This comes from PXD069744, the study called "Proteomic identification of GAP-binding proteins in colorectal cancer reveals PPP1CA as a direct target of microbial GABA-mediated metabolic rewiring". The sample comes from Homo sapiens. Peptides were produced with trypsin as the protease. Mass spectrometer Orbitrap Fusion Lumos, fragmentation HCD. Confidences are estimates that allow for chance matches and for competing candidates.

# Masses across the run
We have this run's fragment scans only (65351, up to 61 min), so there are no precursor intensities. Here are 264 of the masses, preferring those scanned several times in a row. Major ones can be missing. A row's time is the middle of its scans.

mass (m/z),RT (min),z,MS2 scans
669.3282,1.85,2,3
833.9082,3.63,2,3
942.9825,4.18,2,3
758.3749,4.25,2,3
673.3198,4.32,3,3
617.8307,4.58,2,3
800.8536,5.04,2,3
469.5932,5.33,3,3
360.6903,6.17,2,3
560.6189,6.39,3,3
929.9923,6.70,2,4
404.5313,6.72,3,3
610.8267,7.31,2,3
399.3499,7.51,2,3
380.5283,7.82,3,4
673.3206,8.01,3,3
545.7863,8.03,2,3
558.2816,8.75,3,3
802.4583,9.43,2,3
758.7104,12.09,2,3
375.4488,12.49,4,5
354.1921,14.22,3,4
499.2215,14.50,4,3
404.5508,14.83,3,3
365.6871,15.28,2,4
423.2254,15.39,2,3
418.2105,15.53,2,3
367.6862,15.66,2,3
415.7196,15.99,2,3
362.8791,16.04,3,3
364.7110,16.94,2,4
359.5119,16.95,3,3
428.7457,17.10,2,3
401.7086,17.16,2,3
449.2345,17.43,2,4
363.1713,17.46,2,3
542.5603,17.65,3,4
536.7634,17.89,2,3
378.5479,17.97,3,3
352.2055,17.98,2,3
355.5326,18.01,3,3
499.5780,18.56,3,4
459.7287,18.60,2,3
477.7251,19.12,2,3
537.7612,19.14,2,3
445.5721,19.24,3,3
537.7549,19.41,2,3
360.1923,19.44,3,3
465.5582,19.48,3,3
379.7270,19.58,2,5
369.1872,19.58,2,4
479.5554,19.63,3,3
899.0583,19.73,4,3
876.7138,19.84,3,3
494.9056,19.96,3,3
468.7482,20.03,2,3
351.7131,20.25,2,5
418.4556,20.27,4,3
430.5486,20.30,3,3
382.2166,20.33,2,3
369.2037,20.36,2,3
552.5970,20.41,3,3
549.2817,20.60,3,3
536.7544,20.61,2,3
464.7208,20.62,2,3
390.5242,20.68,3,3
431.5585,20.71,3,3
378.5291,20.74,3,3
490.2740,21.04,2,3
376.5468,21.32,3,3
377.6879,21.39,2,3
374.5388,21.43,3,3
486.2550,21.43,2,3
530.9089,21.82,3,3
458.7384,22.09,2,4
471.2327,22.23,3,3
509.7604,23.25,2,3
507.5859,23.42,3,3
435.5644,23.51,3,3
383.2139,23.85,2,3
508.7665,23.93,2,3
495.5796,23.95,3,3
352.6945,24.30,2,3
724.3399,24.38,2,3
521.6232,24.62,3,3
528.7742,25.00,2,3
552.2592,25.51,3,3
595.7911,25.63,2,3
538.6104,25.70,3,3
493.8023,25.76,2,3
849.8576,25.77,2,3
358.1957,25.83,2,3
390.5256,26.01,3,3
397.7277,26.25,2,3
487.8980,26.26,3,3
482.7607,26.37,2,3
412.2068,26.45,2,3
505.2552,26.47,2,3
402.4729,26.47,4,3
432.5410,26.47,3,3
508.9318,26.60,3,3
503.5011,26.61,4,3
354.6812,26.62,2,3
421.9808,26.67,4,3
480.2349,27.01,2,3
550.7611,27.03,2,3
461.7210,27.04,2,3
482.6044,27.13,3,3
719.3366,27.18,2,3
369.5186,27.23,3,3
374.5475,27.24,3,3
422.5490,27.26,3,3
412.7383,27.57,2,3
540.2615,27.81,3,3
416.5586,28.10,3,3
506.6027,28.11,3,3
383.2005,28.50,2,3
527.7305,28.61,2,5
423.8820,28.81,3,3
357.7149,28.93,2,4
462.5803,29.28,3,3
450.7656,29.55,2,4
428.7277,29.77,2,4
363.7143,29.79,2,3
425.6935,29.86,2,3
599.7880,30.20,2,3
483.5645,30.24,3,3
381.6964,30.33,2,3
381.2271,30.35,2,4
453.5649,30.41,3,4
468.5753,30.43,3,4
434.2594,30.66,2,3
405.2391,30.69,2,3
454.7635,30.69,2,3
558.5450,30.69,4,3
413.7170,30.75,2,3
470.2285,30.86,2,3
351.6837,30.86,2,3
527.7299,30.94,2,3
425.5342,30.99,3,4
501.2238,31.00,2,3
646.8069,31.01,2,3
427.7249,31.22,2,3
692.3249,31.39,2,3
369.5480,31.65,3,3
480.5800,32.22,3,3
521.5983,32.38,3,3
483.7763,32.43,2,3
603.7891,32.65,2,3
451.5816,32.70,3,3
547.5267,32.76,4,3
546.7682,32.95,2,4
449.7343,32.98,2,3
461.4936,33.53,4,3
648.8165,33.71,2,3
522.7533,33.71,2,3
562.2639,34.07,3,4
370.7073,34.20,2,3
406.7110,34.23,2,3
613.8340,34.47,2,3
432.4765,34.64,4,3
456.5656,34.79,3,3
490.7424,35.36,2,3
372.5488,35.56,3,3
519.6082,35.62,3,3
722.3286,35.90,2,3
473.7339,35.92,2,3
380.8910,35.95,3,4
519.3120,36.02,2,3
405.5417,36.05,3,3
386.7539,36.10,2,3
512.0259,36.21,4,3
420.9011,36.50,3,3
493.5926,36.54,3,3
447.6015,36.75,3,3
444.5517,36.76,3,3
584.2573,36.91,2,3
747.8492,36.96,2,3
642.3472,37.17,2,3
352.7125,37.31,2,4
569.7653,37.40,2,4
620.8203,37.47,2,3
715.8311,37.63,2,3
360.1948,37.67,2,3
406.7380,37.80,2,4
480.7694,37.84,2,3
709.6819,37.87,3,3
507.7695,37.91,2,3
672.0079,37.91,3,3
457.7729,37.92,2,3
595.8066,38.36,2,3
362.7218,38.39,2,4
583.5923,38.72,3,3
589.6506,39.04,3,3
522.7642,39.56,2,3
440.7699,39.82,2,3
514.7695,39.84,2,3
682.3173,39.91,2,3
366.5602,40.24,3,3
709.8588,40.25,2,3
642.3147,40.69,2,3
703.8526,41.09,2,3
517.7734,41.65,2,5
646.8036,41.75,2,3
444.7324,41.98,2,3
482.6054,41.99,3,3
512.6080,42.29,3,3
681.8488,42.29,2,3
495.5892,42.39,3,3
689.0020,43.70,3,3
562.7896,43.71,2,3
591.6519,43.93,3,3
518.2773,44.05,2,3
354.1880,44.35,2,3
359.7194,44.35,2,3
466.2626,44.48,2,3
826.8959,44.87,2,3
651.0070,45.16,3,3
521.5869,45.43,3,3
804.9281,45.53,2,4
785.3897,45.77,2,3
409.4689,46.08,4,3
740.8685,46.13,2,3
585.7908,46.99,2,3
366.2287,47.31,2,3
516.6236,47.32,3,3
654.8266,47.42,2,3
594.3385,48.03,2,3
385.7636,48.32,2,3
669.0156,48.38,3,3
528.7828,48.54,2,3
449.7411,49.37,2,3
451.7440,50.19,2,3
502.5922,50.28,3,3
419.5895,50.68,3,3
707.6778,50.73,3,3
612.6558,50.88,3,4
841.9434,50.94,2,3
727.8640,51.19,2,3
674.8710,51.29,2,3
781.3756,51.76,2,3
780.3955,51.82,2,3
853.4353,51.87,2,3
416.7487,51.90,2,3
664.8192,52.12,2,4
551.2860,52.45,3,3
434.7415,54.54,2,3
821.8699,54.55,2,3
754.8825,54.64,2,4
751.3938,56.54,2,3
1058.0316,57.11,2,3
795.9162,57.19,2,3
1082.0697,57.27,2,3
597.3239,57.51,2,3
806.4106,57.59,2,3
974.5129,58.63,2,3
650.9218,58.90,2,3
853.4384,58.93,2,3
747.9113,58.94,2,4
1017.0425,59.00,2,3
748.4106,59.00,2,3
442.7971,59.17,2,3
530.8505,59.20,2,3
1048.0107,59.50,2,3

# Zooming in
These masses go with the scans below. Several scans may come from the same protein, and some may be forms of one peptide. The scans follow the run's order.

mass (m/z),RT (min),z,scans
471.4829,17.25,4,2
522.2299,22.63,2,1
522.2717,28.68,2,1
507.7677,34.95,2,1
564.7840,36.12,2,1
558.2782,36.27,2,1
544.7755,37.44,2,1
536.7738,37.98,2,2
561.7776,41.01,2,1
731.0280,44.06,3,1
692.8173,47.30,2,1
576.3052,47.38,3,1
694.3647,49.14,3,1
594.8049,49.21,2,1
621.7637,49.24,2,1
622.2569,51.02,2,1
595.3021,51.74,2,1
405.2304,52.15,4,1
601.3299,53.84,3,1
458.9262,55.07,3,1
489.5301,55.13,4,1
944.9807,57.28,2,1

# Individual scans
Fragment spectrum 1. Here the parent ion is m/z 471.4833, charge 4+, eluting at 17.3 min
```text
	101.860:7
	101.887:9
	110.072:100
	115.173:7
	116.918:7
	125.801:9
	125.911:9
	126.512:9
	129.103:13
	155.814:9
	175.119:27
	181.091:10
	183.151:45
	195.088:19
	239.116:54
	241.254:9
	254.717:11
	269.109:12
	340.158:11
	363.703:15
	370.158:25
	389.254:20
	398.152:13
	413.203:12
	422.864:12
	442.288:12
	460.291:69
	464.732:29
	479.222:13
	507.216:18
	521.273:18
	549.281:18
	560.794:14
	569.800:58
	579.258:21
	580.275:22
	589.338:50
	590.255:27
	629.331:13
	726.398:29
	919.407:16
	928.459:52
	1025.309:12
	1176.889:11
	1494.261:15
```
Candidate sequences:
1. THMTHHPISDHEATLR (firm)
Ions assigned:
```text
	101.860:7 [?]
	101.887:9 [?]
	110.072:100 [imm H]
	115.173:7 [?]
	116.918:7 [?]
	125.801:9 [?]
	125.911:9 [?]
	126.512:9 [?]
	129.103:13 [?]
	155.814:9 [?]
	175.119:27 [y1]
	181.091:10 [?]
	183.151:45 [?]
	195.088:19 [?]
	239.116:54 [b2]
	241.254:9 [?]
	254.717:11 [?]
	269.109:12 [internal-HM]
	340.158:11 [?]
	363.703:15 [y6++]
	370.158:25 [b3]
	389.254:20 [y3]
	398.152:13 [?]
	413.203:12 [?]
	422.864:12 [?]
	442.288:12 [y4-H2O]
	460.291:69 [y4]
	464.732:29 [y8++]
	479.222:13 [?]
	507.216:18 [internal-HMTH]
	521.273:18 [y9++]
	549.281:18 [?]
	560.794:14 [y10-H2O++]
	569.800:58 [y10++]
	579.258:21 [b10++]
	580.275:22 [?]
	589.338:50 [y5]
	590.255:27 [b5-H2O]
	629.331:13 [y11-H2O++]
	726.398:29 [y6]
	919.407:16 [?]
	928.459:52 [y8]
	1025.309:12 [?]
	1176.889:11 [?]
	1494.261:15 [?]
```

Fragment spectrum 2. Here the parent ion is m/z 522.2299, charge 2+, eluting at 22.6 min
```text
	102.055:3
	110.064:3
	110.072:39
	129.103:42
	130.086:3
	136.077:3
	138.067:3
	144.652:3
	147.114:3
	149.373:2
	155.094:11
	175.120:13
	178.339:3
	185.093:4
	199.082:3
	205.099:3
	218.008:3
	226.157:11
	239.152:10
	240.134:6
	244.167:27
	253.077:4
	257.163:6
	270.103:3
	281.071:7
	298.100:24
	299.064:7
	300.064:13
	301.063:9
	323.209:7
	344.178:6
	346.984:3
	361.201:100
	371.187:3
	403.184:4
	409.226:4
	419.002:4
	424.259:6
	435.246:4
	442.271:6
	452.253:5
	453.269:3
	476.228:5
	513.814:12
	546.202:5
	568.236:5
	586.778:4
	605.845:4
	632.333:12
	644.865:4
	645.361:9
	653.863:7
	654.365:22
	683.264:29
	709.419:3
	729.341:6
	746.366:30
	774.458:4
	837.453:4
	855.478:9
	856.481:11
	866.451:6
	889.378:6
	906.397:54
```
Candidate sequences:
1. HC[+57.0215]NGVDWR (firm)
Ions assigned:
```text
	102.055:3 [?]
	110.064:3 [?]
	110.072:39 [imm H]
	129.103:42 [?]
	130.086:3 [?]
	136.077:3 [?]
	138.067:3 [?]
	144.652:3 [?]
	147.114:3 [?]
	149.373:2 [?]
	155.094:11 [?]
	175.120:13 [y1]
	178.339:3 [?]
	185.093:4 [?]
	199.082:3 [?]
	205.099:3 [?]
	218.008:3 [?]
	226.157:11 [?]
	239.152:10 [?]
	240.134:6 [?]
	244.167:27 [?]
	253.077:4 [?]
	257.163:6 [?]
	270.103:3 [a2]
	281.071:7 [?]
	298.100:24 [b2]
	299.064:7 [?]
	300.064:13 [?]
	301.063:9 [?]
	323.209:7 [?]
	344.178:6 [y2-NH3]
	346.984:3 [?]
	361.201:100 [y2]
	371.187:3 [?]
	403.184:4 [?]
	409.226:4 [?]
	419.002:4 [?]
	424.259:6 [?]
	435.246:4 [?]
	442.271:6 [?]
	452.253:5 [?]
	453.269:3 [?]
	476.228:5 [y3]
	513.814:12 [?]
	546.202:5 [?]
	568.236:5 [b5]
	586.778:4 [?]
	605.845:4 [?]
	632.333:12 [?]
	644.865:4 [?]
	645.361:9 [?]
	653.863:7 [?]
	654.365:22 [?]
	683.264:29 [b6]
	709.419:3 [?]
	729.341:6 [y6-NH3]
	746.366:30 [y6]
	774.458:4 [?]
	837.453:4 [?]
	855.478:9 [?]
	856.481:11 [?]
	866.451:6 [?]
	889.378:6 [y7-NH3]
	906.397:54 [y7]
```

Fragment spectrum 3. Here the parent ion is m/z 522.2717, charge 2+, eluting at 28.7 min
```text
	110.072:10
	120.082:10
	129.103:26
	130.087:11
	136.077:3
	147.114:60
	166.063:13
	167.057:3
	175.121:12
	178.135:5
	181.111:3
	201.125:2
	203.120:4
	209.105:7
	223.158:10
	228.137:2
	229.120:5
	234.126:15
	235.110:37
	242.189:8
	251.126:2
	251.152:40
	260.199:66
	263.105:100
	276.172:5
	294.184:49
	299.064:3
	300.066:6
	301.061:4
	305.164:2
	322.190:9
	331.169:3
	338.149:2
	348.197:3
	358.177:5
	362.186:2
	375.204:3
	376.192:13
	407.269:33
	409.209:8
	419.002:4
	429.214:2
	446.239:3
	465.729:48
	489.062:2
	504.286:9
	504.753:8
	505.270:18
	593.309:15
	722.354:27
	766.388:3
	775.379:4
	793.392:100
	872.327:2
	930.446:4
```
Candidate sequences:
1. LHAEFAAER (firm)
Ions assigned:
```text
	110.072:10 [imm H]
	120.082:10 [imm F]
	129.103:26 [?]
	130.087:11 [?]
	136.077:3 [?]
	147.114:60 [?]
	166.063:13 [?]
	167.057:3 [?]
	175.121:12 [y1]
	178.135:5 [?]
	181.111:3 [?]
	201.125:2 [?]
	203.120:4 [?]
	209.105:7 [?]
	223.158:10 [a2]
	228.137:2 [?]
	229.120:5 [?]
	234.126:15 [?]
	235.110:37 [?]
	242.189:8 [?]
	251.126:2 [?]
	251.152:40 [b2]
	260.199:66 [?]
	263.105:100 [?]
	276.172:5 [?]
	294.184:49 [?]
	299.064:3 [?]
	300.066:6 [?]
	301.061:4 [?]
	305.164:2 [?]
	322.190:9 [b3]
	331.169:3 [?]
	338.149:2 [internal-HAE]
	348.197:3 [?]
	358.177:5 [y3-NH3]
	362.186:2 [?]
	375.204:3 [y3]
	376.192:13 [?]
	407.269:33 [?]
	409.209:8 [?]
	419.002:4 [?]
	429.214:2 [y4-NH3]
	446.239:3 [y4]
	465.729:48 [y8++]
	489.062:2 [?]
	504.286:9 [?]
	504.753:8 [?]
	505.270:18 [?]
	593.309:15 [y5]
	722.354:27 [y6]
	766.388:3 [?]
	775.379:4 [y7-H2O]
	793.392:100 [y7]
	872.327:2 [?]
	930.446:4 [y8]
```

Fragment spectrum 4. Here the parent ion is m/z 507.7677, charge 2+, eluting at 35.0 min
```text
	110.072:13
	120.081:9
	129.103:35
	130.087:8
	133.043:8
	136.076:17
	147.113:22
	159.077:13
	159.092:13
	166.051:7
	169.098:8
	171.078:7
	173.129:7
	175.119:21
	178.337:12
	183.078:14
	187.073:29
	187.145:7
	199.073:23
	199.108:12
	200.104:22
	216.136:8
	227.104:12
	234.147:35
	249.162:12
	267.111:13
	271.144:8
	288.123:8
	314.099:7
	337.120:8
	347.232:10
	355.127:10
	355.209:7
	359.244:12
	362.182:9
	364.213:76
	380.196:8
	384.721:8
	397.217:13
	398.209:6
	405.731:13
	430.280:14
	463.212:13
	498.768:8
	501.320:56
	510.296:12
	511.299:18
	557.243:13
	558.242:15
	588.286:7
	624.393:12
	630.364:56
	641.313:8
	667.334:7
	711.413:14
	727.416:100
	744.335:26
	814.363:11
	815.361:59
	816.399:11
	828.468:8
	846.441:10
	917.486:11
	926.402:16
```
Candidate sequences:
1. GETPEAAALR (firm)
Ions assigned:
```text
	110.072:13 [?]
	120.081:9 [?]
	129.103:35 [?]
	130.087:8 [?]
	133.043:8 [?]
	136.076:17 [?]
	147.113:22 [?]
	159.077:13 [a2]
	159.092:13 [?]
	166.051:7 [?]
	169.098:8 [?]
	171.078:7 [?]
	173.129:7 [?]
	175.119:21 [y1]
	178.337:12 [?]
	183.078:14 [?]
	187.073:29 [b2]
	187.145:7 [?]
	199.073:23 [?]
	199.108:12 [?]
	200.104:22 [?]
	216.136:8 [?]
	227.104:12 [?]
	234.147:35 [?]
	249.162:12 [?]
	267.111:13 [?]
	271.144:8 [?]
	288.123:8 [b3]
	314.099:7 [?]
	337.120:8 [?]
	347.232:10 [?]
	355.127:10 [?]
	355.209:7 [y7-H2O++]
	359.244:12 [y3]
	362.182:9 [?]
	364.213:76 [y7++]
	380.196:8 [?]
	384.721:8 [?]
	397.217:13 [?]
	398.209:6 [?]
	405.731:13 [y8-H2O++]
	430.280:14 [y4]
	463.212:13 [?]
	498.768:8 [p-H2O++]
	501.320:56 [y5]
	510.296:12 [?]
	511.299:18 [?]
	557.243:13 [?]
	558.242:15 [?]
	588.286:7 [?]
	624.393:12 [?]
	630.364:56 [y6]
	641.313:8 [?]
	667.334:7 [?]
	711.413:14 [?]
	727.416:100 [y7]
	744.335:26 [?]
	814.363:11 [?]
	815.361:59 [?]
	816.399:11 [?]
	828.468:8 [y8]
	846.441:10 [?]
	917.486:11 [?]
	926.402:16 [?]
```

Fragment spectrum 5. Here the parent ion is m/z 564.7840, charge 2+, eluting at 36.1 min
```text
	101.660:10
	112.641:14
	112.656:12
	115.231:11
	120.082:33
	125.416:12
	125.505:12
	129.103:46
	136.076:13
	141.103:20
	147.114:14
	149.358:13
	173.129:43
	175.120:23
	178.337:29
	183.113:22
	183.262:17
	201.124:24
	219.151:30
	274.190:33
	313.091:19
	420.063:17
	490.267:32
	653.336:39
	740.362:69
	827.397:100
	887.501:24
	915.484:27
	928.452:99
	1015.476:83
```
Candidate sequences:
1. LSTSSYSQ[+0.9840]VR (firm)
Ions assigned:
```text
	101.660:10 [?]
	112.641:14 [?]
	112.656:12 [?]
	115.231:11 [?]
	120.082:33 [?]
	125.416:12 [?]
	125.505:12 [?]
	129.103:46 [?]
	136.076:13 [imm Y]
	141.103:20 [?]
	147.114:14 [?]
	149.358:13 [?]
	173.129:43 [a2]
	175.120:23 [y1]
	178.337:29 [?]
	183.113:22 [b2-H2O]
	183.262:17 [?]
	201.124:24 [b2]
	219.151:30 [?]
	274.190:33 [y2]
	313.091:19 [?]
	420.063:17 [?]
	490.267:32 [y4]
	653.336:39 [y5]
	740.362:69 [y6]
	827.397:100 [y7]
	887.501:24 [?]
	915.484:27 [?]
	928.452:99 [y8]
	1015.476:83 [y9]
```

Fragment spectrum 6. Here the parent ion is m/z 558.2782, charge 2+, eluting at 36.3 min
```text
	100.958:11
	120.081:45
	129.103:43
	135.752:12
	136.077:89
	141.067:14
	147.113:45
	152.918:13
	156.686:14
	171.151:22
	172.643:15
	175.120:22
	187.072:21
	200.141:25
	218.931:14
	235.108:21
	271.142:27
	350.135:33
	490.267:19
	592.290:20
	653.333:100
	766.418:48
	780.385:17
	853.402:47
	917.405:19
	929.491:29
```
Candidate sequences:
1. GEYIYTGNAK (firm)
Ions assigned:
```text
	100.958:11 [?]
	120.081:45 [?]
	129.103:43 [y1-H2O]
	135.752:12 [?]
	136.077:89 [imm Y]
	141.067:14 [?]
	147.113:45 [y1]
	152.918:13 [?]
	156.686:14 [?]
	171.151:22 [?]
	172.643:15 [?]
	175.120:22 [?]
	187.072:21 [b2]
	200.141:25 [y2-H2O]
	218.931:14 [?]
	235.108:21 [?]
	271.142:27 [?]
	350.135:33 [b3]
	490.267:19 [y5]
	592.290:20 [?]
	653.333:100 [y6]
	766.418:48 [y7]
	780.385:17 [?]
	853.402:47 [?]
	917.405:19 [?]
	929.491:29 [y8]
```

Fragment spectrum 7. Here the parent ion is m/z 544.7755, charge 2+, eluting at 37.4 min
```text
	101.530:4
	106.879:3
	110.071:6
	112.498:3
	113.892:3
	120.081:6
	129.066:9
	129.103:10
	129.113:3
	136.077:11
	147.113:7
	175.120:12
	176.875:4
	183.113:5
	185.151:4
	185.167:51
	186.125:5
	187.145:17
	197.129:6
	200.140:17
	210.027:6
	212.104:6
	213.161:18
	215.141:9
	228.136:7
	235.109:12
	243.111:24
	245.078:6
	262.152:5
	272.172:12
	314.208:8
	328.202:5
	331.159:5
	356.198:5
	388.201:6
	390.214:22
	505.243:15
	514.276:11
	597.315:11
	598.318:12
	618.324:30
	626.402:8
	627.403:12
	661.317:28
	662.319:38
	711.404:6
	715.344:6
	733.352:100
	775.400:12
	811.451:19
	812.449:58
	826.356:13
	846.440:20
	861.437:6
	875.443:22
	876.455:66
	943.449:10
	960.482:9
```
Candidate sequences:
1. GANIDLDSQR (firm)
Ions assigned:
```text
	101.530:4 [?]
	106.879:3 [?]
	110.071:6 [?]
	112.498:3 [?]
	113.892:3 [?]
	120.081:6 [?]
	129.066:9 [b2]
	129.103:10 [?]
	129.113:3 [imm R]
	136.077:11 [?]
	147.113:7 [?]
	175.120:12 [y1]
	176.875:4 [?]
	183.113:5 [?]
	185.151:4 [?]
	185.167:51 [?]
	186.125:5 [?]
	187.145:17 [?]
	197.129:6 [?]
	200.140:17 [?]
	210.027:6 [?]
	212.104:6 [?]
	213.161:18 [?]
	215.141:9 [?]
	228.136:7 [?]
	235.109:12 [?]
	243.111:24 [b3]
	245.078:6 [?]
	262.152:5 [?]
	272.172:12 [?]
	314.208:8 [?]
	328.202:5 [a4]
	331.159:5 [?]
	356.198:5 [b4]
	388.201:6 [?]
	390.214:22 [y3]
	505.243:15 [y4]
	514.276:11 [?]
	597.315:11 [?]
	598.318:12 [?]
	618.324:30 [y5]
	626.402:8 [?]
	627.403:12 [?]
	661.317:28 [?]
	662.319:38 [?]
	711.404:6 [?]
	715.344:6 [y6-H2O]
	733.352:100 [y6]
	775.400:12 [?]
	811.451:19 [?]
	812.449:58 [?]
	826.356:13 [?]
	846.440:20 [y7]
	861.437:6 [?]
	875.443:22 [?]
	876.455:66 [?]
	943.449:10 [y8-NH3]
	960.482:9 [y8]
```

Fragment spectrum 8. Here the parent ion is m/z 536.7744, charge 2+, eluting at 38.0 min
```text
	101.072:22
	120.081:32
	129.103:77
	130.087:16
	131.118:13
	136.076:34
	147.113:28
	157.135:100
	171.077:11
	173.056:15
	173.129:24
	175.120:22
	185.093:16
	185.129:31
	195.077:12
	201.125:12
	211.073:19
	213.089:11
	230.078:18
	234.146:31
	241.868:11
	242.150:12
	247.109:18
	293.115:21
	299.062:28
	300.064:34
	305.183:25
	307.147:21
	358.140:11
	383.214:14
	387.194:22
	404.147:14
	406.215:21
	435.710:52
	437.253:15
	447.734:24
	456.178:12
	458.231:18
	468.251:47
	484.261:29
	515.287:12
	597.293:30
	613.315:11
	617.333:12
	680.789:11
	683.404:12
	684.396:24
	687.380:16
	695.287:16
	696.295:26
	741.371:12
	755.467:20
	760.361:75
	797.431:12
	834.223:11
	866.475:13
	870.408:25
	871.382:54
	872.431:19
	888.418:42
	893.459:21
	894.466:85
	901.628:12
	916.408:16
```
Candidate sequences:
1. ALQYEYASK (firm)
Ions assigned:
```text
	101.072:22 [imm Q]
	120.081:32 [?]
	129.103:77 [y1-H2O]
	130.087:16 [y1-NH3]
	131.118:13 [?]
	136.076:34 [imm Y]
	147.113:28 [y1]
	157.135:100 [a2]
	171.077:11 [?]
	173.056:15 [?]
	173.129:24 [?]
	175.120:22 [?]
	185.093:16 [?]
	185.129:31 [b2]
	195.077:12 [?]
	201.125:12 [?]
	211.073:19 [?]
	213.089:11 [?]
	230.078:18 [?]
	234.146:31 [y2]
	241.868:11 [?]
	242.150:12 [?]
	247.109:18 [?]
	293.115:21 [?]
	299.062:28 [?]
	300.064:34 [?]
	305.183:25 [y3]
	307.147:21 [?]
	358.140:11 [?]
	383.214:14 [?]
	387.194:22 [?]
	404.147:14 [?]
	406.215:21 [?]
	435.710:52 [y7-H2O++]
	437.253:15 [?]
	447.734:24 [?]
	456.178:12 [internal-YEY]
	458.231:18 [?]
	468.251:47 [y4]
	484.261:29 [?]
	515.287:12 [?]
	597.293:30 [y5]
	613.315:11 [?]
	617.333:12 [?]
	680.789:11 [?]
	683.404:12 [?]
	684.396:24 [?]
	687.380:16 [?]
	695.287:16 [?]
	696.295:26 [?]
	741.371:12 [?]
	755.467:20 [?]
	760.361:75 [y6]
	797.431:12 [?]
	834.223:11 [?]
	866.475:13 [?]
	870.408:25 [y7-H2O]
	871.382:54 [y7-NH3]
	872.431:19 [?]
	888.418:42 [y7]
	893.459:21 [?]
	894.466:85 [?]
	901.628:12 [?]
	916.408:16 [?]
```

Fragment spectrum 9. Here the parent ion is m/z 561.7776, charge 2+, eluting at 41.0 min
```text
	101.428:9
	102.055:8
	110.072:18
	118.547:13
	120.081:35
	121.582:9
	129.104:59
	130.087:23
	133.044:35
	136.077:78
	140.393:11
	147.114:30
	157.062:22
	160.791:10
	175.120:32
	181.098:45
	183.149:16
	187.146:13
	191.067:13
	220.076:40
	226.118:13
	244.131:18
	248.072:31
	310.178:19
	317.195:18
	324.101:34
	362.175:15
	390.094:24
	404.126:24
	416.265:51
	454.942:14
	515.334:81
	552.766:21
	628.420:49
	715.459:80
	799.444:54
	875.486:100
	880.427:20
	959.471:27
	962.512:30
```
Candidate sequences:
1. C[+57.0215]SC[+57.0215]SLVVAAR (firm)
Ions assigned:
```text
	101.428:9 [?]
	102.055:8 [?]
	110.072:18 [?]
	118.547:13 [?]
	120.081:35 [?]
	121.582:9 [?]
	129.104:59 [?]
	130.087:23 [?]
	133.044:35 [a1]
	136.077:78 [?]
	140.393:11 [?]
	147.114:30 [?]
	157.062:22 [?]
	160.791:10 [?]
	175.120:32 [y1]
	181.098:45 [?]
	183.149:16 [?]
	187.146:13 [?]
	191.067:13 [?]
	220.076:40 [a2]
	226.118:13 [?]
	244.131:18 [?]
	248.072:31 [b2]
	310.178:19 [?]
	317.195:18 [y3]
	324.101:34 [?]
	362.175:15 [?]
	390.094:24 [b3-H2O]
	404.126:24 [?]
	416.265:51 [y4]
	454.942:14 [?]
	515.334:81 [y5]
	552.766:21 [?]
	628.420:49 [y6]
	715.459:80 [y7]
	799.444:54 [?]
	875.486:100 [y8]
	880.427:20 [?]
	959.471:27 [?]
	962.512:30 [y9]
```

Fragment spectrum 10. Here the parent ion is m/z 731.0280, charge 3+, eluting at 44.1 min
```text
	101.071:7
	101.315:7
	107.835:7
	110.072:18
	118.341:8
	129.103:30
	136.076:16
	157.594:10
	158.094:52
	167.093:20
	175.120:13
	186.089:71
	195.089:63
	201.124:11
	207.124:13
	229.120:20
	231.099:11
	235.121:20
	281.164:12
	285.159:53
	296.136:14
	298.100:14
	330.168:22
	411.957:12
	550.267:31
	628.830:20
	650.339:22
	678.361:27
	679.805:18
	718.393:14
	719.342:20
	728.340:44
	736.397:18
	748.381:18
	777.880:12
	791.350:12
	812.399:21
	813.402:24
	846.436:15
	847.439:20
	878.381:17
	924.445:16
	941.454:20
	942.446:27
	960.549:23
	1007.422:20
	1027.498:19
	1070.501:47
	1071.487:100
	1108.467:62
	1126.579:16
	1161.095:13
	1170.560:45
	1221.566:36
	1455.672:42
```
Candidate sequences:
1. GHTEVIVPHLTESYNSHRD (firm)
Ions assigned:
```text
	101.071:7 [?]
	101.315:7 [?]
	107.835:7 [?]
	110.072:18 [imm H]
	118.341:8 [?]
	129.103:30 [?]
	136.076:16 [imm Y]
	157.594:10 [?]
	158.094:52 [?]
	167.093:20 [a2]
	175.120:13 [?]
	186.089:71 [?]
	195.089:63 [b2]
	201.124:11 [?]
	207.124:13 [?]
	229.120:20 [?]
	231.099:11 [?]
	235.121:20 [?]
	281.164:12 [?]
	285.159:53 [?]
	296.136:14 [b3]
	298.100:14 [?]
	330.168:22 [internal-TEV]
	411.957:12 [?]
	550.267:31 [?]
	628.830:20 [?]
	650.339:22 [?]
	678.361:27 [?]
	679.805:18 [y11++]
	718.393:14 [b7-H2O]
	719.342:20 [y12-H2O++]
	728.340:44 [y12++]
	736.397:18 [b7]
	748.381:18 [?]
	777.880:12 [y13++]
	791.350:12 [y6]
	812.399:21 [?]
	813.402:24 [?]
	846.436:15 [?]
	847.439:20 [?]
	878.381:17 [y7]
	924.445:16 [?]
	941.454:20 [?]
	942.446:27 [b17-H2O++]
	960.549:23 [?]
	1007.422:20 [y8]
	1027.498:19 [?]
	1070.501:47 [?]
	1071.487:100 [?]
	1108.467:62 [y9]
	1126.579:16 [?]
	1161.095:13 [?]
	1170.560:45 [?]
	1221.566:36 [y10]
	1455.672:42 [y12]
```

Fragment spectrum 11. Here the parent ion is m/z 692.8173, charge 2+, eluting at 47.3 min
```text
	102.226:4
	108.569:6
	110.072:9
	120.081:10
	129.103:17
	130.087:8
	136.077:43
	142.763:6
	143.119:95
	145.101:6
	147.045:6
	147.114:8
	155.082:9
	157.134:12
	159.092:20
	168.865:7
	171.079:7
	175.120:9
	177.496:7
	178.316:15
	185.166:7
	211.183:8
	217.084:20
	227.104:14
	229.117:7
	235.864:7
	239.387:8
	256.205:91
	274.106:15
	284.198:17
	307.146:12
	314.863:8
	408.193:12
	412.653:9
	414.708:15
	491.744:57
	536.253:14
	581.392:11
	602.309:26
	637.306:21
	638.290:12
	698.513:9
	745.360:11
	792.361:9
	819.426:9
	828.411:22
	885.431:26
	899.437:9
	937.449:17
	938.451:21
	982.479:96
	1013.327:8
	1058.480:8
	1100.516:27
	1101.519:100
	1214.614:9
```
Candidate sequences:
1. TDGEPGPQ[+0.9840]GWSPR (firm)
Ions assigned:
```text
	102.226:4 [?]
	108.569:6 [?]
	110.072:9 [?]
	120.081:10 [?]
	129.103:17 [?]
	130.087:8 [?]
	136.077:43 [?]
	142.763:6 [?]
	143.119:95 [?]
	145.101:6 [?]
	147.045:6 [?]
	147.114:8 [?]
	155.082:9 [?]
	157.134:12 [?]
	159.092:20 [imm W]
	168.865:7 [?]
	171.079:7 [?]
	175.120:9 [y1]
	177.496:7 [?]
	178.316:15 [?]
	185.166:7 [?]
	211.183:8 [?]
	217.084:20 [b2]
	227.104:14 [?]
	229.117:7 [?]
	235.864:7 [?]
	239.387:8 [?]
	256.205:91 [?]
	274.106:15 [b3]
	284.198:17 [?]
	307.146:12 [?]
	314.863:8 [?]
	408.193:12 [?]
	412.653:9 [?]
	414.708:15 [y7++]
	491.744:57 [y9++]
	536.253:14 [?]
	581.392:11 [?]
	602.309:26 [y5]
	637.306:21 [?]
	638.290:12 [?]
	698.513:9 [?]
	745.360:11 [?]
	792.361:9 [?]
	819.426:9 [?]
	828.411:22 [y7]
	885.431:26 [y8]
	899.437:9 [?]
	937.449:17 [?]
	938.451:21 [?]
	982.479:96 [y9]
	1013.327:8 [?]
	1058.480:8 [?]
	1100.516:27 [?]
	1101.519:100 [?]
	1214.614:9 [?]
```

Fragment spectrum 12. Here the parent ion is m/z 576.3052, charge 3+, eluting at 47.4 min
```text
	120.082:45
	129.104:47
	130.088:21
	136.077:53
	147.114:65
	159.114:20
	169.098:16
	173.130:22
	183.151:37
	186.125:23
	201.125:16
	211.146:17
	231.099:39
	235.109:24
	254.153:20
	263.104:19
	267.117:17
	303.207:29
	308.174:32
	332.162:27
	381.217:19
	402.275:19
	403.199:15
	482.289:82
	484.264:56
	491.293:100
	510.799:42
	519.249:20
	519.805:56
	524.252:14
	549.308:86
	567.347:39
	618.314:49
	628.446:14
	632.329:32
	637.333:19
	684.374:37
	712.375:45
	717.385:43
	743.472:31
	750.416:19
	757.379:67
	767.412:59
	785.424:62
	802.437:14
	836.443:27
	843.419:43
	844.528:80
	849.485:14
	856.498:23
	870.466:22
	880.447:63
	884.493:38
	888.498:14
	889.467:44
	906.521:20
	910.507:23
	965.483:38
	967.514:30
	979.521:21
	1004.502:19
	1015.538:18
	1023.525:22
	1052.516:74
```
Candidate sequences:
1. IRPTSETVMYPAYAK (firm)
Ions assigned:
```text
	120.082:45 [?]
	129.104:47 [y1-H2O]
	130.088:21 [y1-NH3]
	136.077:53 [imm Y]
	147.114:65 [y1]
	159.114:20 [?]
	169.098:16 [?]
	173.130:22 [?]
	183.151:37 [?]
	186.125:23 [?]
	201.125:16 [y2-NH3]
	211.146:17 [?]
	231.099:39 [?]
	235.109:24 [?]
	254.153:20 [?]
	263.104:19 [?]
	267.117:17 [?]
	303.207:29 [?]
	308.174:32 [?]
	332.162:27 [internal-YPA]
	381.217:19 [y3]
	402.275:19 [?]
	403.199:15 [internal-PAYA]
	482.289:82 [?]
	484.264:56 [?]
	491.293:100 [?]
	510.799:42 [?]
	519.249:20 [?]
	519.805:56 [?]
	524.252:14 [?]
	549.308:86 [y5]
	567.347:39 [?]
	618.314:49 [?]
	628.446:14 [?]
	632.329:32 [?]
	637.333:19 [?]
	684.374:37 [b6]
	712.375:45 [y6]
	717.385:43 [?]
	743.472:31 [?]
	750.416:19 [?]
	757.379:67 [?]
	767.412:59 [b7-H2O]
	785.424:62 [b7]
	802.437:14 [?]
	836.443:27 [?]
	843.419:43 [y7]
	844.528:80 [?]
	849.485:14 [?]
	856.498:23 [a8]
	870.466:22 [?]
	880.447:63 [?]
	884.493:38 [b8]
	888.498:14 [?]
	889.467:44 [?]
	906.521:20 [?]
	910.507:23 [?]
	965.483:38 [?]
	967.514:30 [?]
	979.521:21 [?]
	1004.502:19 [?]
	1015.538:18 [b9]
	1023.525:22 [?]
	1052.516:74 [?]
```

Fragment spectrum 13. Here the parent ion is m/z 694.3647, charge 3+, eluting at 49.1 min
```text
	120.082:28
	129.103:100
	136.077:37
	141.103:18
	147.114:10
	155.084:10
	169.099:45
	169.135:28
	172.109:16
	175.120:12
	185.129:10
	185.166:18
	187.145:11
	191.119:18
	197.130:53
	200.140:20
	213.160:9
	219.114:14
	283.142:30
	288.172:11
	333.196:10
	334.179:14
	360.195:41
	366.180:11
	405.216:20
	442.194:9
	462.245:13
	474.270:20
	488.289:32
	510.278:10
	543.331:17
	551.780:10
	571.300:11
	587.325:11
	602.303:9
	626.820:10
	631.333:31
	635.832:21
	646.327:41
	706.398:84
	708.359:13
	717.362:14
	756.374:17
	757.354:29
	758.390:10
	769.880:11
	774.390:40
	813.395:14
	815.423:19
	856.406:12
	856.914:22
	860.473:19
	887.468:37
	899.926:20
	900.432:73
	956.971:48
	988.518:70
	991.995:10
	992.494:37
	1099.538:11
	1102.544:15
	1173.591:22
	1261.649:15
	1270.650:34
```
Candidate sequences:
1. FAKPVYPGQTLQTEM[+57.0215]WK (fair)
2. FAKPVYPGQTLQTE[+57.0215]MWK (speculative)
Ions assigned, taking the likeliest candidate:
```text
	120.082:28 [imm F]
	129.103:100 [y1-H2O]
	136.077:37 [imm Y]
	141.103:18 [?]
	147.114:10 [y1]
	155.084:10 [?]
	169.099:45 [?]
	169.135:28 [?]
	172.109:16 [?]
	175.120:12 [?]
	185.129:10 [?]
	185.166:18 [?]
	187.145:11 [?]
	191.119:18 [a2]
	197.130:53 [?]
	200.140:20 [?]
	213.160:9 [?]
	219.114:14 [b2]
	283.142:30 [internal-PGQ]
	288.172:11 [?]
	333.196:10 [y2]
	334.179:14 [?]
	360.195:41 [internal-PVY]
	366.180:11 [?]
	405.216:20 [?]
	442.194:9 [?]
	462.245:13 [?]
	474.270:20 [?]
	488.289:32 [internal-KPVY]
	510.278:10 [?]
	543.331:17 [b5]
	551.780:10 [?]
	571.300:11 [?]
	587.325:11 [?]
	602.303:9 [y9-H2O++]
	626.820:10 [?]
	631.333:31 [?]
	635.832:21 [?]
	646.327:41 [?]
	706.398:84 [b6]
	708.359:13 [?]
	717.362:14 [?]
	756.374:17 [?]
	757.354:29 [?]
	758.390:10 [?]
	769.880:11 [y12++]
	774.390:40 [?]
	813.395:14 [?]
	815.423:19 [?]
	856.406:12 [?]
	856.914:22 [?]
	860.473:19 [b8]
	887.468:37 [?]
	899.926:20 [?]
	900.432:73 [?]
	956.971:48 [?]
	988.518:70 [b9]
	991.995:10 [?]
	992.494:37 [y7]
	1099.538:11 [?]
	1102.544:15 [?]
	1173.591:22 [?]
	1261.649:15 [?]
	1270.650:34 [?]
```

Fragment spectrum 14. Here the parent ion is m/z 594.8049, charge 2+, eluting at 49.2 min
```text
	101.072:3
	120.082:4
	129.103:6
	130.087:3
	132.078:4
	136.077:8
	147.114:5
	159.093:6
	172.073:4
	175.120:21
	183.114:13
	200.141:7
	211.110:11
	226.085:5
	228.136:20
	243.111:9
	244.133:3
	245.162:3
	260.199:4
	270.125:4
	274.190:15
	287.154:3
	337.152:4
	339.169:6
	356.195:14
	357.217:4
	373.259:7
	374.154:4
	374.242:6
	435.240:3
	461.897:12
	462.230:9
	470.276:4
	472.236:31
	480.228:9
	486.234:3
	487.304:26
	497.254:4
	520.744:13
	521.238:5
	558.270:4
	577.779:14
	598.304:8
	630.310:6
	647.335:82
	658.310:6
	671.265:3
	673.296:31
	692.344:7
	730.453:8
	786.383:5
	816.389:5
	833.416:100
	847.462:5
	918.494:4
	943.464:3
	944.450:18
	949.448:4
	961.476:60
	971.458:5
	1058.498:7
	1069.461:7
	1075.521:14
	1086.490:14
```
Candidate sequences:
1. LNQWC[+57.0215]NVVR (firm)
Ions assigned:
```text
	101.072:3 [imm Q]
	120.082:4 [?]
	129.103:6 [?]
	130.087:3 [?]
	132.078:4 [?]
	136.077:8 [?]
	147.114:5 [?]
	159.093:6 [imm W]
	172.073:4 [?]
	175.120:21 [y1]
	183.114:13 [?]
	200.141:7 [a2]
	211.110:11 [b2-NH3]
	226.085:5 [?]
	228.136:20 [b2]
	243.111:9 [internal-NQ]
	244.133:3 [?]
	245.162:3 [?]
	260.199:4 [?]
	270.125:4 [?]
	274.190:15 [y2]
	287.154:3 [?]
	337.152:4 [?]
	339.169:6 [b3-NH3]
	356.195:14 [b3]
	357.217:4 [?]
	373.259:7 [y3]
	374.154:4 [internal-C[+57.0215]NV]
	374.242:6 [?]
	435.240:3 [?]
	461.897:12 [?]
	462.230:9 [?]
	470.276:4 [y4-NH3]
	472.236:31 [?]
	480.228:9 [?]
	486.234:3 [?]
	487.304:26 [y4]
	497.254:4 [?]
	520.744:13 [?]
	521.238:5 [?]
	558.270:4 [?]
	577.779:14 [?]
	598.304:8 [?]
	630.310:6 [y5-NH3]
	647.335:82 [y5]
	658.310:6 [?]
	671.265:3 [?]
	673.296:31 [?]
	692.344:7 [?]
	730.453:8 [?]
	786.383:5 [?]
	816.389:5 [y6-NH3]
	833.416:100 [y6]
	847.462:5 [?]
	918.494:4 [?]
	943.464:3 [?]
	944.450:18 [y7-NH3]
	949.448:4 [?]
	961.476:60 [y7]
	971.458:5 [?]
	1058.498:7 [y8-NH3]
	1069.461:7 [?]
	1075.521:14 [y8]
	1086.490:14 [?]
```

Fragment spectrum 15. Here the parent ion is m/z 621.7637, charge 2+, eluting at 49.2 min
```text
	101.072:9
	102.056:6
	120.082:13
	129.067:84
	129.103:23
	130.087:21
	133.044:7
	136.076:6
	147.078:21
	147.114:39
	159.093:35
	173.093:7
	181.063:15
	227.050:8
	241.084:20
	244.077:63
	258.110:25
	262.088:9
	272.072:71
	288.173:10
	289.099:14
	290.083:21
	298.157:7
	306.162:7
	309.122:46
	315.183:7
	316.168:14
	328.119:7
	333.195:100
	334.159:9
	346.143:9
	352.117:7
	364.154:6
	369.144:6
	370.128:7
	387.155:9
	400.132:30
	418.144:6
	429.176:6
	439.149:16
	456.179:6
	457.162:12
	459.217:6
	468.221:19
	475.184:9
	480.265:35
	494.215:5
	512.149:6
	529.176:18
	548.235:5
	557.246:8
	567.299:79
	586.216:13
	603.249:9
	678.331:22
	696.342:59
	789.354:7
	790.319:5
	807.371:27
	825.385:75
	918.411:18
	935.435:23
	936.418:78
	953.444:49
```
Candidate sequences:
1. EC[+57.0215]QEESFWK (firm)
Ions assigned:
```text
	101.072:9 [imm Q]
	102.056:6 [a1]
	120.082:13 [imm F]
	129.067:84 [?]
	129.103:23 [y1-H2O]
	130.087:21 [y1-NH3]
	133.044:7 [imm C(cam)]
	136.076:6 [?]
	147.078:21 [?]
	147.114:39 [y1]
	159.093:35 [imm W]
	173.093:7 [?]
	181.063:15 [?]
	227.050:8 [?]
	241.084:20 [?]
	244.077:63 [?]
	258.110:25 [internal-QE]
	262.088:9 [a2]
	272.072:71 [b2-H2O]
	288.173:10 [?]
	289.099:14 [internal-C[+57.0215]Q]
	290.083:21 [b2]
	298.157:7 [?]
	306.162:7 [internal-FW-CO]
	309.122:46 [?]
	315.183:7 [y2-H2O]
	316.168:14 [y2-NH3]
	328.119:7 [?]
	333.195:100 [y2]
	334.159:9 [internal-FW]
	346.143:9 [internal-ESF-H2O]
	352.117:7 [?]
	364.154:6 [internal-ESF]
	369.144:6 [internal-QEE-H2O]
	370.128:7 [?]
	387.155:9 [internal-QEE]
	400.132:30 [b3-H2O]
	418.144:6 [b3]
	429.176:6 [?]
	439.149:16 [?]
	456.179:6 [?]
	457.162:12 [?]
	459.217:6 [?]
	468.221:19 [y7-H2O++]
	475.184:9 [?]
	480.265:35 [y3]
	494.215:5 [?]
	512.149:6 [?]
	529.176:18 [b4-H2O]
	548.235:5 [y8-H2O++]
	557.246:8 [y8++]
	567.299:79 [y4]
	586.216:13 [?]
	603.249:9 [?]
	678.331:22 [y5-H2O]
	696.342:59 [y5]
	789.354:7 [?]
	790.319:5 [?]
	807.371:27 [y6-H2O]
	825.385:75 [y6]
	918.411:18 [?]
	935.435:23 [y7-H2O]
	936.418:78 [y7-NH3]
	953.444:49 [y7]
```

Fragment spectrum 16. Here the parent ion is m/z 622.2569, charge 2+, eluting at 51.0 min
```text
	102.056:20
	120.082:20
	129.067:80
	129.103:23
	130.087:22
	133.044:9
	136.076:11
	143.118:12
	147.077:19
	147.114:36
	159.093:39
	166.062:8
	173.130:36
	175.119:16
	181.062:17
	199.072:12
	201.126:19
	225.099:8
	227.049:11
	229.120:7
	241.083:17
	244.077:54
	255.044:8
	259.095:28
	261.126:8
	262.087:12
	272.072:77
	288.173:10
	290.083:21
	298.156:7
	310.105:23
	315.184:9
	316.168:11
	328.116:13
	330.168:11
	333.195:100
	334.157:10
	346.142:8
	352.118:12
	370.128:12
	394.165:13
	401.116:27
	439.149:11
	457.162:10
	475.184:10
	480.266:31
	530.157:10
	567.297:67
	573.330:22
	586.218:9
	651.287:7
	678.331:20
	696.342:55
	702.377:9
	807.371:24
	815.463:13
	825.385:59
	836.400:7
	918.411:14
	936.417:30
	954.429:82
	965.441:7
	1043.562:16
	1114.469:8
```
Against scan 15, the neutral mass is about 0.99 Da heavier. Recurring here: that scan's b2, y1, y2, y3, y4, y5 and y6. Moved by the same mass: that scan's y7 to 954.43.
Candidate sequences:
1. EC[+57.0215]Q[+0.9840]EESFWK (firm)
Ions assigned:
```text
	102.056:20 [a1]
	120.082:20 [imm F]
	129.067:80 [?]
	129.103:23 [y1-H2O]
	130.087:22 [y1-NH3]
	133.044:9 [imm C(cam)]
	136.076:11 [?]
	143.118:12 [?]
	147.077:19 [?]
	147.114:36 [y1]
	159.093:39 [imm W]
	166.062:8 [?]
	173.130:36 [?]
	175.119:16 [?]
	181.062:17 [?]
	199.072:12 [?]
	201.126:19 [?]
	225.099:8 [?]
	227.049:11 [?]
	229.120:7 [?]
	241.083:17 [internal-Q[+0.9840]E-H2O]
	244.077:54 [?]
	255.044:8 [?]
	259.095:28 [internal-Q[+0.9840]E]
	261.126:8 [?]
	262.087:12 [a2]
	272.072:77 [b2-H2O]
	288.173:10 [?]
	290.083:21 [b2]
	298.156:7 [?]
	310.105:23 [?]
	315.184:9 [y2-H2O]
	316.168:11 [y2-NH3]
	328.116:13 [?]
	330.168:11 [?]
	333.195:100 [y2]
	334.157:10 [internal-FW]
	346.142:8 [?]
	352.118:12 [?]
	370.128:12 [?]
	394.165:13 [?]
	401.116:27 [b3-H2O]
	439.149:11 [?]
	457.162:10 [?]
	475.184:10 [?]
	480.266:31 [y3]
	530.157:10 [b4-H2O]
	567.297:67 [y4]
	573.330:22 [?]
	586.218:9 [?]
	651.287:7 [?]
	678.331:20 [y5-H2O]
	696.342:55 [y5]
	702.377:9 [?]
	807.371:24 [y6-H2O]
	815.463:13 [?]
	825.385:59 [y6]
	836.400:7 [?]
	918.411:14 [?]
	936.417:30 [y7-H2O]
	954.429:82 [y7]
	965.441:7 [?]
	1043.562:16 [?]
	1114.469:8 [y8]
```

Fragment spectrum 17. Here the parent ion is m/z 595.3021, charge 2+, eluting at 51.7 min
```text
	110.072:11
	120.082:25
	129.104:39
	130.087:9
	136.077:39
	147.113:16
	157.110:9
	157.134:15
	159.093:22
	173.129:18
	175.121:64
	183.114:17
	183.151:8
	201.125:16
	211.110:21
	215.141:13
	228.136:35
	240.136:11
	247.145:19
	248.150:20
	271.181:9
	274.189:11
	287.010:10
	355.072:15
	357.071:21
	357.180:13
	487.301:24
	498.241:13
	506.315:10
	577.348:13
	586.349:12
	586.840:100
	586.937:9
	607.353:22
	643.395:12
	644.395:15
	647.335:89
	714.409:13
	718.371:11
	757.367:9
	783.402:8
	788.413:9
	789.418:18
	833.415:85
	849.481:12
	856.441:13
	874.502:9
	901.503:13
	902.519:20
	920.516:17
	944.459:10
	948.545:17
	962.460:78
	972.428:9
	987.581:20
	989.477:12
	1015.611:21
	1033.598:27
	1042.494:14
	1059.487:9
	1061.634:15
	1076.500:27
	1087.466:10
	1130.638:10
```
Compared with scan 14, this peptide measures about 0.99 Da heavier. Shared peaks include scan 14's b2, y1, y2, y4, y5 and y6. Shifted by that mass: scan 14's b3 to 357.18, y7 to 962.46, y8 to 1076.50.
Candidate sequences:
1. LNQ[+0.9840]WC[+57.0215]NVVR (good)
Ions assigned:
```text
	110.072:11 [?]
	120.082:25 [?]
	129.104:39 [?]
	130.087:9 [?]
	136.077:39 [?]
	147.113:16 [?]
	157.110:9 [y1-H2O]
	157.134:15 [?]
	159.093:22 [imm W]
	173.129:18 [?]
	175.121:64 [y1]
	183.114:17 [?]
	183.151:8 [?]
	201.125:16 [?]
	211.110:21 [b2-NH3]
	215.141:13 [?]
	228.136:35 [b2]
	240.136:11 [?]
	247.145:19 [?]
	248.150:20 [?]
	271.181:9 [?]
	274.189:11 [y2]
	287.010:10 [?]
	355.072:15 [?]
	357.071:21 [?]
	357.180:13 [b3]
	487.301:24 [y4]
	498.241:13 [?]
	506.315:10 [?]
	577.348:13 [?]
	586.349:12 [?]
	586.840:100 [?]
	586.937:9 [?]
	607.353:22 [?]
	643.395:12 [?]
	644.395:15 [?]
	647.335:89 [y5]
	714.409:13 [?]
	718.371:11 [?]
	757.367:9 [?]
	783.402:8 [?]
	788.413:9 [?]
	789.418:18 [?]
	833.415:85 [y6]
	849.481:12 [?]
	856.441:13 [?]
	874.502:9 [?]
	901.503:13 [?]
	902.519:20 [?]
	920.516:17 [?]
	944.459:10 [?]
	948.545:17 [?]
	962.460:78 [y7]
	972.428:9 [?]
	987.581:20 [?]
	989.477:12 [?]
	1015.611:21 [?]
	1033.598:27 [?]
	1042.494:14 [?]
	1059.487:9 [y8-NH3]
	1061.634:15 [?]
	1076.500:27 [y8]
	1087.466:10 [?]
	1130.638:10 [?]
```

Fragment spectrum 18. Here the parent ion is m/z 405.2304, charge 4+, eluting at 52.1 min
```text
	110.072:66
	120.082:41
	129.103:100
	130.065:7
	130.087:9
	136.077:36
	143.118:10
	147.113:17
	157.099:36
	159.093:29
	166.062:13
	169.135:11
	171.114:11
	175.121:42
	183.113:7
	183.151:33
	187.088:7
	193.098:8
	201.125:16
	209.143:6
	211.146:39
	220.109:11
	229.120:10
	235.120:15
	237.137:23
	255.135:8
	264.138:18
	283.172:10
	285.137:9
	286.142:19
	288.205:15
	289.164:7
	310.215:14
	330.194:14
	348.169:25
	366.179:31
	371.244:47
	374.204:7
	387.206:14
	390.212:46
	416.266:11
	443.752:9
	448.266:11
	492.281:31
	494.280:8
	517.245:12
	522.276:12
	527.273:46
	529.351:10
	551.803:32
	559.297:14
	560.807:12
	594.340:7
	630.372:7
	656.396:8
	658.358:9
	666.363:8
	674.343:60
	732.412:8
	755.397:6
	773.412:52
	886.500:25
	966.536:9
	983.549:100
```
Candidate sequences:
1. LGVEVHPLVFHTNR (firm)
Ions assigned:
```text
	110.072:66 [imm H]
	120.082:41 [imm F]
	129.103:100 [internal-GV-CO]
	130.065:7 [?]
	130.087:9 [?]
	136.077:36 [?]
	143.118:10 [a2]
	147.113:17 [?]
	157.099:36 [internal-GV]
	159.093:29 [?]
	166.062:13 [?]
	169.135:11 [?]
	171.114:11 [b2]
	175.121:42 [y1]
	183.113:7 [?]
	183.151:33 [internal-PL-CO]
	187.088:7 [?]
	193.098:8 [?]
	201.125:16 [internal-VE-CO]
	209.143:6 [internal-VH-CO]
	211.146:39 [internal-PL]
	220.109:11 [?]
	229.120:10 [internal-VE]
	235.120:15 [internal-HP]
	237.137:23 [internal-VH]
	255.135:8 [y4-H2O++]
	264.138:18 [y4++]
	283.172:10 [?]
	285.137:9 [internal-FH]
	286.142:19 [internal-GVE]
	288.205:15 [?]
	289.164:7 [y2]
	310.215:14 [internal-PLV]
	330.194:14 [?]
	348.169:25 [internal-EVH-H2O]
	366.179:31 [internal-EVH]
	371.244:47 [?]
	374.204:7 [y9+++]
	387.206:14 [y6++]
	390.212:46 [y3]
	416.266:11 [?]
	443.752:9 [y7++]
	448.266:11 [?]
	492.281:31 [y8++]
	494.280:8 [?]
	517.245:12 [?]
	522.276:12 [?]
	527.273:46 [y4]
	529.351:10 [?]
	551.803:32 [y9-H2O++]
	559.297:14 [?]
	560.807:12 [y9++]
	594.340:7 [?]
	630.372:7 [?]
	656.396:8 [?]
	658.358:9 [?]
	666.363:8 [?]
	674.343:60 [y5]
	732.412:8 [b7]
	755.397:6 [y6-H2O]
	773.412:52 [y6]
	886.500:25 [y7]
	966.536:9 [?]
	983.549:100 [y8]
```

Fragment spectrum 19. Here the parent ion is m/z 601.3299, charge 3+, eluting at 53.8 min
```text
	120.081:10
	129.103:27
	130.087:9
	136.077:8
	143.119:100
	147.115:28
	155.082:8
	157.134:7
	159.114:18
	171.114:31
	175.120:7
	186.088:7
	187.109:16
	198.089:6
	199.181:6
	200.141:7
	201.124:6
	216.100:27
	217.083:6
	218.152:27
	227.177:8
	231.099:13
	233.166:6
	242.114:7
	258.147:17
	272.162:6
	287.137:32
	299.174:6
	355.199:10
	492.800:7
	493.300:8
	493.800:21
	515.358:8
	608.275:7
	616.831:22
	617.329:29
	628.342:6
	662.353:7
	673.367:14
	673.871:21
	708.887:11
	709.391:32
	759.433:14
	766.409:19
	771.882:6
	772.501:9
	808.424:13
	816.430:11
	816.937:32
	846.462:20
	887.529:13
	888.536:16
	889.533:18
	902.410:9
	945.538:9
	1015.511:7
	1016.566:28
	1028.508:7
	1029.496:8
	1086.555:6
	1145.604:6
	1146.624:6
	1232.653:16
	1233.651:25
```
Candidate sequences:
1. GITNALSEEDKEALIAK (firm)
Ions assigned:
```text
	120.081:10 [?]
	129.103:27 [y1-H2O]
	130.087:9 [y1-NH3]
	136.077:8 [?]
	143.119:100 [a2]
	147.115:28 [y1]
	155.082:8 [?]
	157.134:7 [?]
	159.114:18 [?]
	171.114:31 [b2]
	175.120:7 [?]
	186.088:7 [?]
	187.109:16 [?]
	198.089:6 [?]
	199.181:6 [?]
	200.141:7 [y2-H2O]
	201.124:6 [y2-NH3]
	216.100:27 [?]
	217.083:6 [?]
	218.152:27 [y2]
	227.177:8 [?]
	231.099:13 [?]
	233.166:6 [?]
	242.114:7 [?]
	258.147:17 [?]
	272.162:6 [b3]
	287.137:32 [internal-TNA]
	299.174:6 [internal-NAL]
	355.199:10 [?]
	492.800:7 [?]
	493.300:8 [?]
	493.800:21 [?]
	515.358:8 [y5]
	608.275:7 [?]
	616.831:22 [y11++]
	617.329:29 [y11++ M+1]
	628.342:6 [?]
	662.353:7 [?]
	673.367:14 [y12++]
	673.871:21 [y12++ M+1]
	708.887:11 [y13++]
	709.391:32 [?]
	759.433:14 [?]
	766.409:19 [?]
	771.882:6 [?]
	772.501:9 [y7]
	808.424:13 [?]
	816.430:11 [y15++]
	816.937:32 [?]
	846.462:20 [?]
	887.529:13 [y8]
	888.536:16 [?]
	889.533:18 [?]
	902.410:9 [?]
	945.538:9 [?]
	1015.511:7 [?]
	1016.566:28 [y9]
	1028.508:7 [?]
	1029.496:8 [?]
	1086.555:6 [?]
	1145.604:6 [y10]
	1146.624:6 [?]
	1232.653:16 [y11]
	1233.651:25 [?]
```

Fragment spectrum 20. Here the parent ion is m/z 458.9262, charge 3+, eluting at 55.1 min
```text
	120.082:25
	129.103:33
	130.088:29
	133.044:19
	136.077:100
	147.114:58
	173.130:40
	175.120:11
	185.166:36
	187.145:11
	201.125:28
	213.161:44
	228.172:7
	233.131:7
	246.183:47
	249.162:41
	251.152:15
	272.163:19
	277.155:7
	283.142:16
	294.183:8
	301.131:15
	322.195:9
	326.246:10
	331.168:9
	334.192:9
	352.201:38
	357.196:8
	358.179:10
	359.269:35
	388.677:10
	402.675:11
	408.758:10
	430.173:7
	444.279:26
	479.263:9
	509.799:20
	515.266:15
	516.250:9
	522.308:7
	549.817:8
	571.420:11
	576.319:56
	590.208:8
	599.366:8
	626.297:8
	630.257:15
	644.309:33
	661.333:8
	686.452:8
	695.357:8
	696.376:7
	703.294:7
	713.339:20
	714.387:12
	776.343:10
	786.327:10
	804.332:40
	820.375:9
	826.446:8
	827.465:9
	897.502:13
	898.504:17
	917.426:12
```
Candidate sequences:
1. TLHYEC[+57.0215]IVLVK (firm)
Ions assigned:
```text
	120.082:25 [?]
	129.103:33 [y1-H2O]
	130.088:29 [y1-NH3]
	133.044:19 [imm C(cam)]
	136.077:100 [imm Y]
	147.114:58 [y1]
	173.130:40 [?]
	175.120:11 [?]
	185.166:36 [?]
	187.145:11 [a2]
	201.125:28 [?]
	213.161:44 [?]
	228.172:7 [y2-H2O]
	233.131:7 [?]
	246.183:47 [y2]
	249.162:41 [?]
	251.152:15 [?]
	272.163:19 [?]
	277.155:7 [?]
	283.142:16 [?]
	294.183:8 [?]
	301.131:15 [?]
	322.195:9 [?]
	326.246:10 [internal-IVL]
	331.168:9 [?]
	334.192:9 [b3-H2O]
	352.201:38 [b3]
	357.196:8 [?]
	358.179:10 [?]
	359.269:35 [y3]
	388.677:10 [?]
	402.675:11 [b6++]
	408.758:10 [?]
	430.173:7 [internal-HYE]
	444.279:26 [?]
	479.263:9 [?]
	509.799:20 [?]
	515.266:15 [b4]
	516.250:9 [?]
	522.308:7 [?]
	549.817:8 [?]
	571.420:11 [y5]
	576.319:56 [?]
	590.208:8 [internal-HYEC[+57.0215]]
	599.366:8 [?]
	626.297:8 [b5-H2O]
	630.257:15 [?]
	644.309:33 [b5]
	661.333:8 [?]
	686.452:8 [?]
	695.357:8 [?]
	696.376:7 [?]
	703.294:7 [?]
	713.339:20 [?]
	714.387:12 [?]
	776.343:10 [?]
	786.327:10 [b6-H2O]
	804.332:40 [?]
	820.375:9 [?]
	826.446:8 [?]
	827.465:9 [?]
	897.502:13 [?]
	898.504:17 [?]
	917.426:12 [b7]
```

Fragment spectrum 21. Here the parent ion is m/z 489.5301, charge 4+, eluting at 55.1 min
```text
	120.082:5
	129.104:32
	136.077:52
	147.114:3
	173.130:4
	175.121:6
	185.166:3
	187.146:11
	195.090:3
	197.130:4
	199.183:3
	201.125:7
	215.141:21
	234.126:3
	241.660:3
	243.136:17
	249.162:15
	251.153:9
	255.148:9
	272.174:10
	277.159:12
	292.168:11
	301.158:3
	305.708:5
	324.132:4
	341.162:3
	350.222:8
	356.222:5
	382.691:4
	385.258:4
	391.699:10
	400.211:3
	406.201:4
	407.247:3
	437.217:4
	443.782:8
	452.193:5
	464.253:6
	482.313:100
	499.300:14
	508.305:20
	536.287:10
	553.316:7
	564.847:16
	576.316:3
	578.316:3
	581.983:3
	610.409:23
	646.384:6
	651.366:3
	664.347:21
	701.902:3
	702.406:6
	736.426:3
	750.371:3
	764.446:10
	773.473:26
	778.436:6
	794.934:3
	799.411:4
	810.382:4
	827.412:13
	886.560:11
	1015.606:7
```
Candidate sequences:
1. VLHGEQYLELYKPLPR (firm)
Ions assigned:
```text
	120.082:5 [?]
	129.104:32 [?]
	136.077:52 [imm Y]
	147.114:3 [?]
	173.130:4 [?]
	175.121:6 [y1]
	185.166:3 [a2]
	187.146:11 [?]
	195.090:3 [internal-HG]
	197.130:4 [?]
	199.183:3 [?]
	201.125:7 [?]
	215.141:21 [internal-LE-CO]
	234.126:3 [?]
	241.660:3 [y4++]
	243.136:17 [internal-LE]
	249.162:15 [internal-YL-CO]
	251.153:9 [internal-LH]
	255.148:9 [y2-NH3]
	272.174:10 [y2]
	277.159:12 [internal-YL]
	292.168:11 [internal-YK]
	301.158:3 [?]
	305.708:5 [y5++]
	324.132:4 [internal-HGE]
	341.162:3 [?]
	350.222:8 [b3]
	356.222:5 [internal-LEL]
	382.691:4 [?]
	385.258:4 [y3]
	391.699:10 [?]
	400.211:3 [?]
	406.201:4 [internal-YLE]
	407.247:3 [b4]
	437.217:4 [internal-LHGE]
	443.782:8 [y7++]
	452.193:5 [internal-HGEQ]
	464.253:6 [?]
	482.313:100 [y4]
	499.300:14 [y8-H2O++]
	508.305:20 [y8++]
	536.287:10 [b5]
	553.316:7 [?]
	564.847:16 [y9++]
	576.316:3 [?]
	578.316:3 [?]
	581.983:3 [?]
	610.409:23 [y5]
	646.384:6 [y10++]
	651.366:3 [?]
	664.347:21 [b6]
	701.902:3 [y11-NH3++]
	702.406:6 [?]
	736.426:3 [?]
	750.371:3 [?]
	764.446:10 [?]
	773.473:26 [y6]
	778.436:6 [?]
	794.934:3 [y13-NH3++]
	799.411:4 [a7]
	810.382:4 [b7-NH3]
	827.412:13 [b7]
	886.560:11 [y7]
	1015.606:7 [y8]
```

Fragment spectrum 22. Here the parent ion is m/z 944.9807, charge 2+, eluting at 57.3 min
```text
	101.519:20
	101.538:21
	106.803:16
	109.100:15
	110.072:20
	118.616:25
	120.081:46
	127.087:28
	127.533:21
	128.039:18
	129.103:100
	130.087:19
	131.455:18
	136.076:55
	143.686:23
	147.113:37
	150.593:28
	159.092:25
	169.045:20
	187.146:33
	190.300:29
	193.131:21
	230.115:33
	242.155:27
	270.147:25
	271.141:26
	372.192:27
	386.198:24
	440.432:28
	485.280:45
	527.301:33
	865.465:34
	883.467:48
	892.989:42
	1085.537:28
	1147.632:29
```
Candidate sequences: unidentified

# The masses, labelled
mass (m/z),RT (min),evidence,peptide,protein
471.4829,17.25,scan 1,THMTHHPISDHEATLR,HLA-A (or a close relative)
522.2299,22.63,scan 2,HC[+57.0215]NGVDWR,EIF3D
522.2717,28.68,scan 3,LHAEFAAER,DCTPP1
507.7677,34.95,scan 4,GETPEAAALR,NUDT5
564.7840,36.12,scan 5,LSTSSYSQ[+0.9840]VR,PSME4
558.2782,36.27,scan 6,GEYIYTGNAK,RBBP5
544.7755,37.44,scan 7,GANIDLDSQR,PSMC3
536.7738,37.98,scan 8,ALQYEYASK,HSDL1
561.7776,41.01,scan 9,C[+57.0215]SC[+57.0215]SLVVAAR,GTF3C4
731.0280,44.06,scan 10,GHTEVIVPHLTESYNSHRD,UBA6
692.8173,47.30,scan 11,TDGEPGPQ[+0.9840]GWSPR,DCTPP1
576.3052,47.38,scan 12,IRPTSETVMYPAYAK,EPRS1
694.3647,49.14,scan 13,FAKPVYPGQTLQTEM[+57.0215]WK (uncertain),"HSD17B4, if the peptide is right"
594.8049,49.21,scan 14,LNQWC[+57.0215]NVVR,EPRS1
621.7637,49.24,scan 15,EC[+57.0215]QEESFWK,OCIAD2
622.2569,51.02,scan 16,EC[+57.0215]Q[+0.9840]EESFWK,OCIAD2
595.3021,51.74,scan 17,LNQ[+0.9840]WC[+57.0215]NVVR,EPRS1
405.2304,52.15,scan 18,LGVEVHPLVFHTNR,RAN
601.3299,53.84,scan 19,GITNALSEEDKEALIAK,EPRS1
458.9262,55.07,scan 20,TLHYEC[+57.0215]IVLVK,NUDT5
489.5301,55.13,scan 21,VLHGEQYLELYKPLPR,HSD17B4
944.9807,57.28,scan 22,no label,-

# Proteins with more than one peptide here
- Scans 3 and 11: 2 peptides of dCTP pyrophosphatase 1 (DCTPP1, Q9H773). These scans cover residues 37-45 and 75-87 of its 170 residues.
- Scans 4 and 20: 2 peptides of ADP-sugar pyrophosphatase (NUDT5, Q9UKK9). These scans cover residues 71-81 and 102-111 of its 219 residues.
- Scans 12, 14, 17 and 19: 3 peptides of Bifunctional glutamate/proline--tRNA ligase (EPRS1, P07814). These scans cover residues 1118-1132, 1144-1152 and 1310-1326 of its 1512 residues.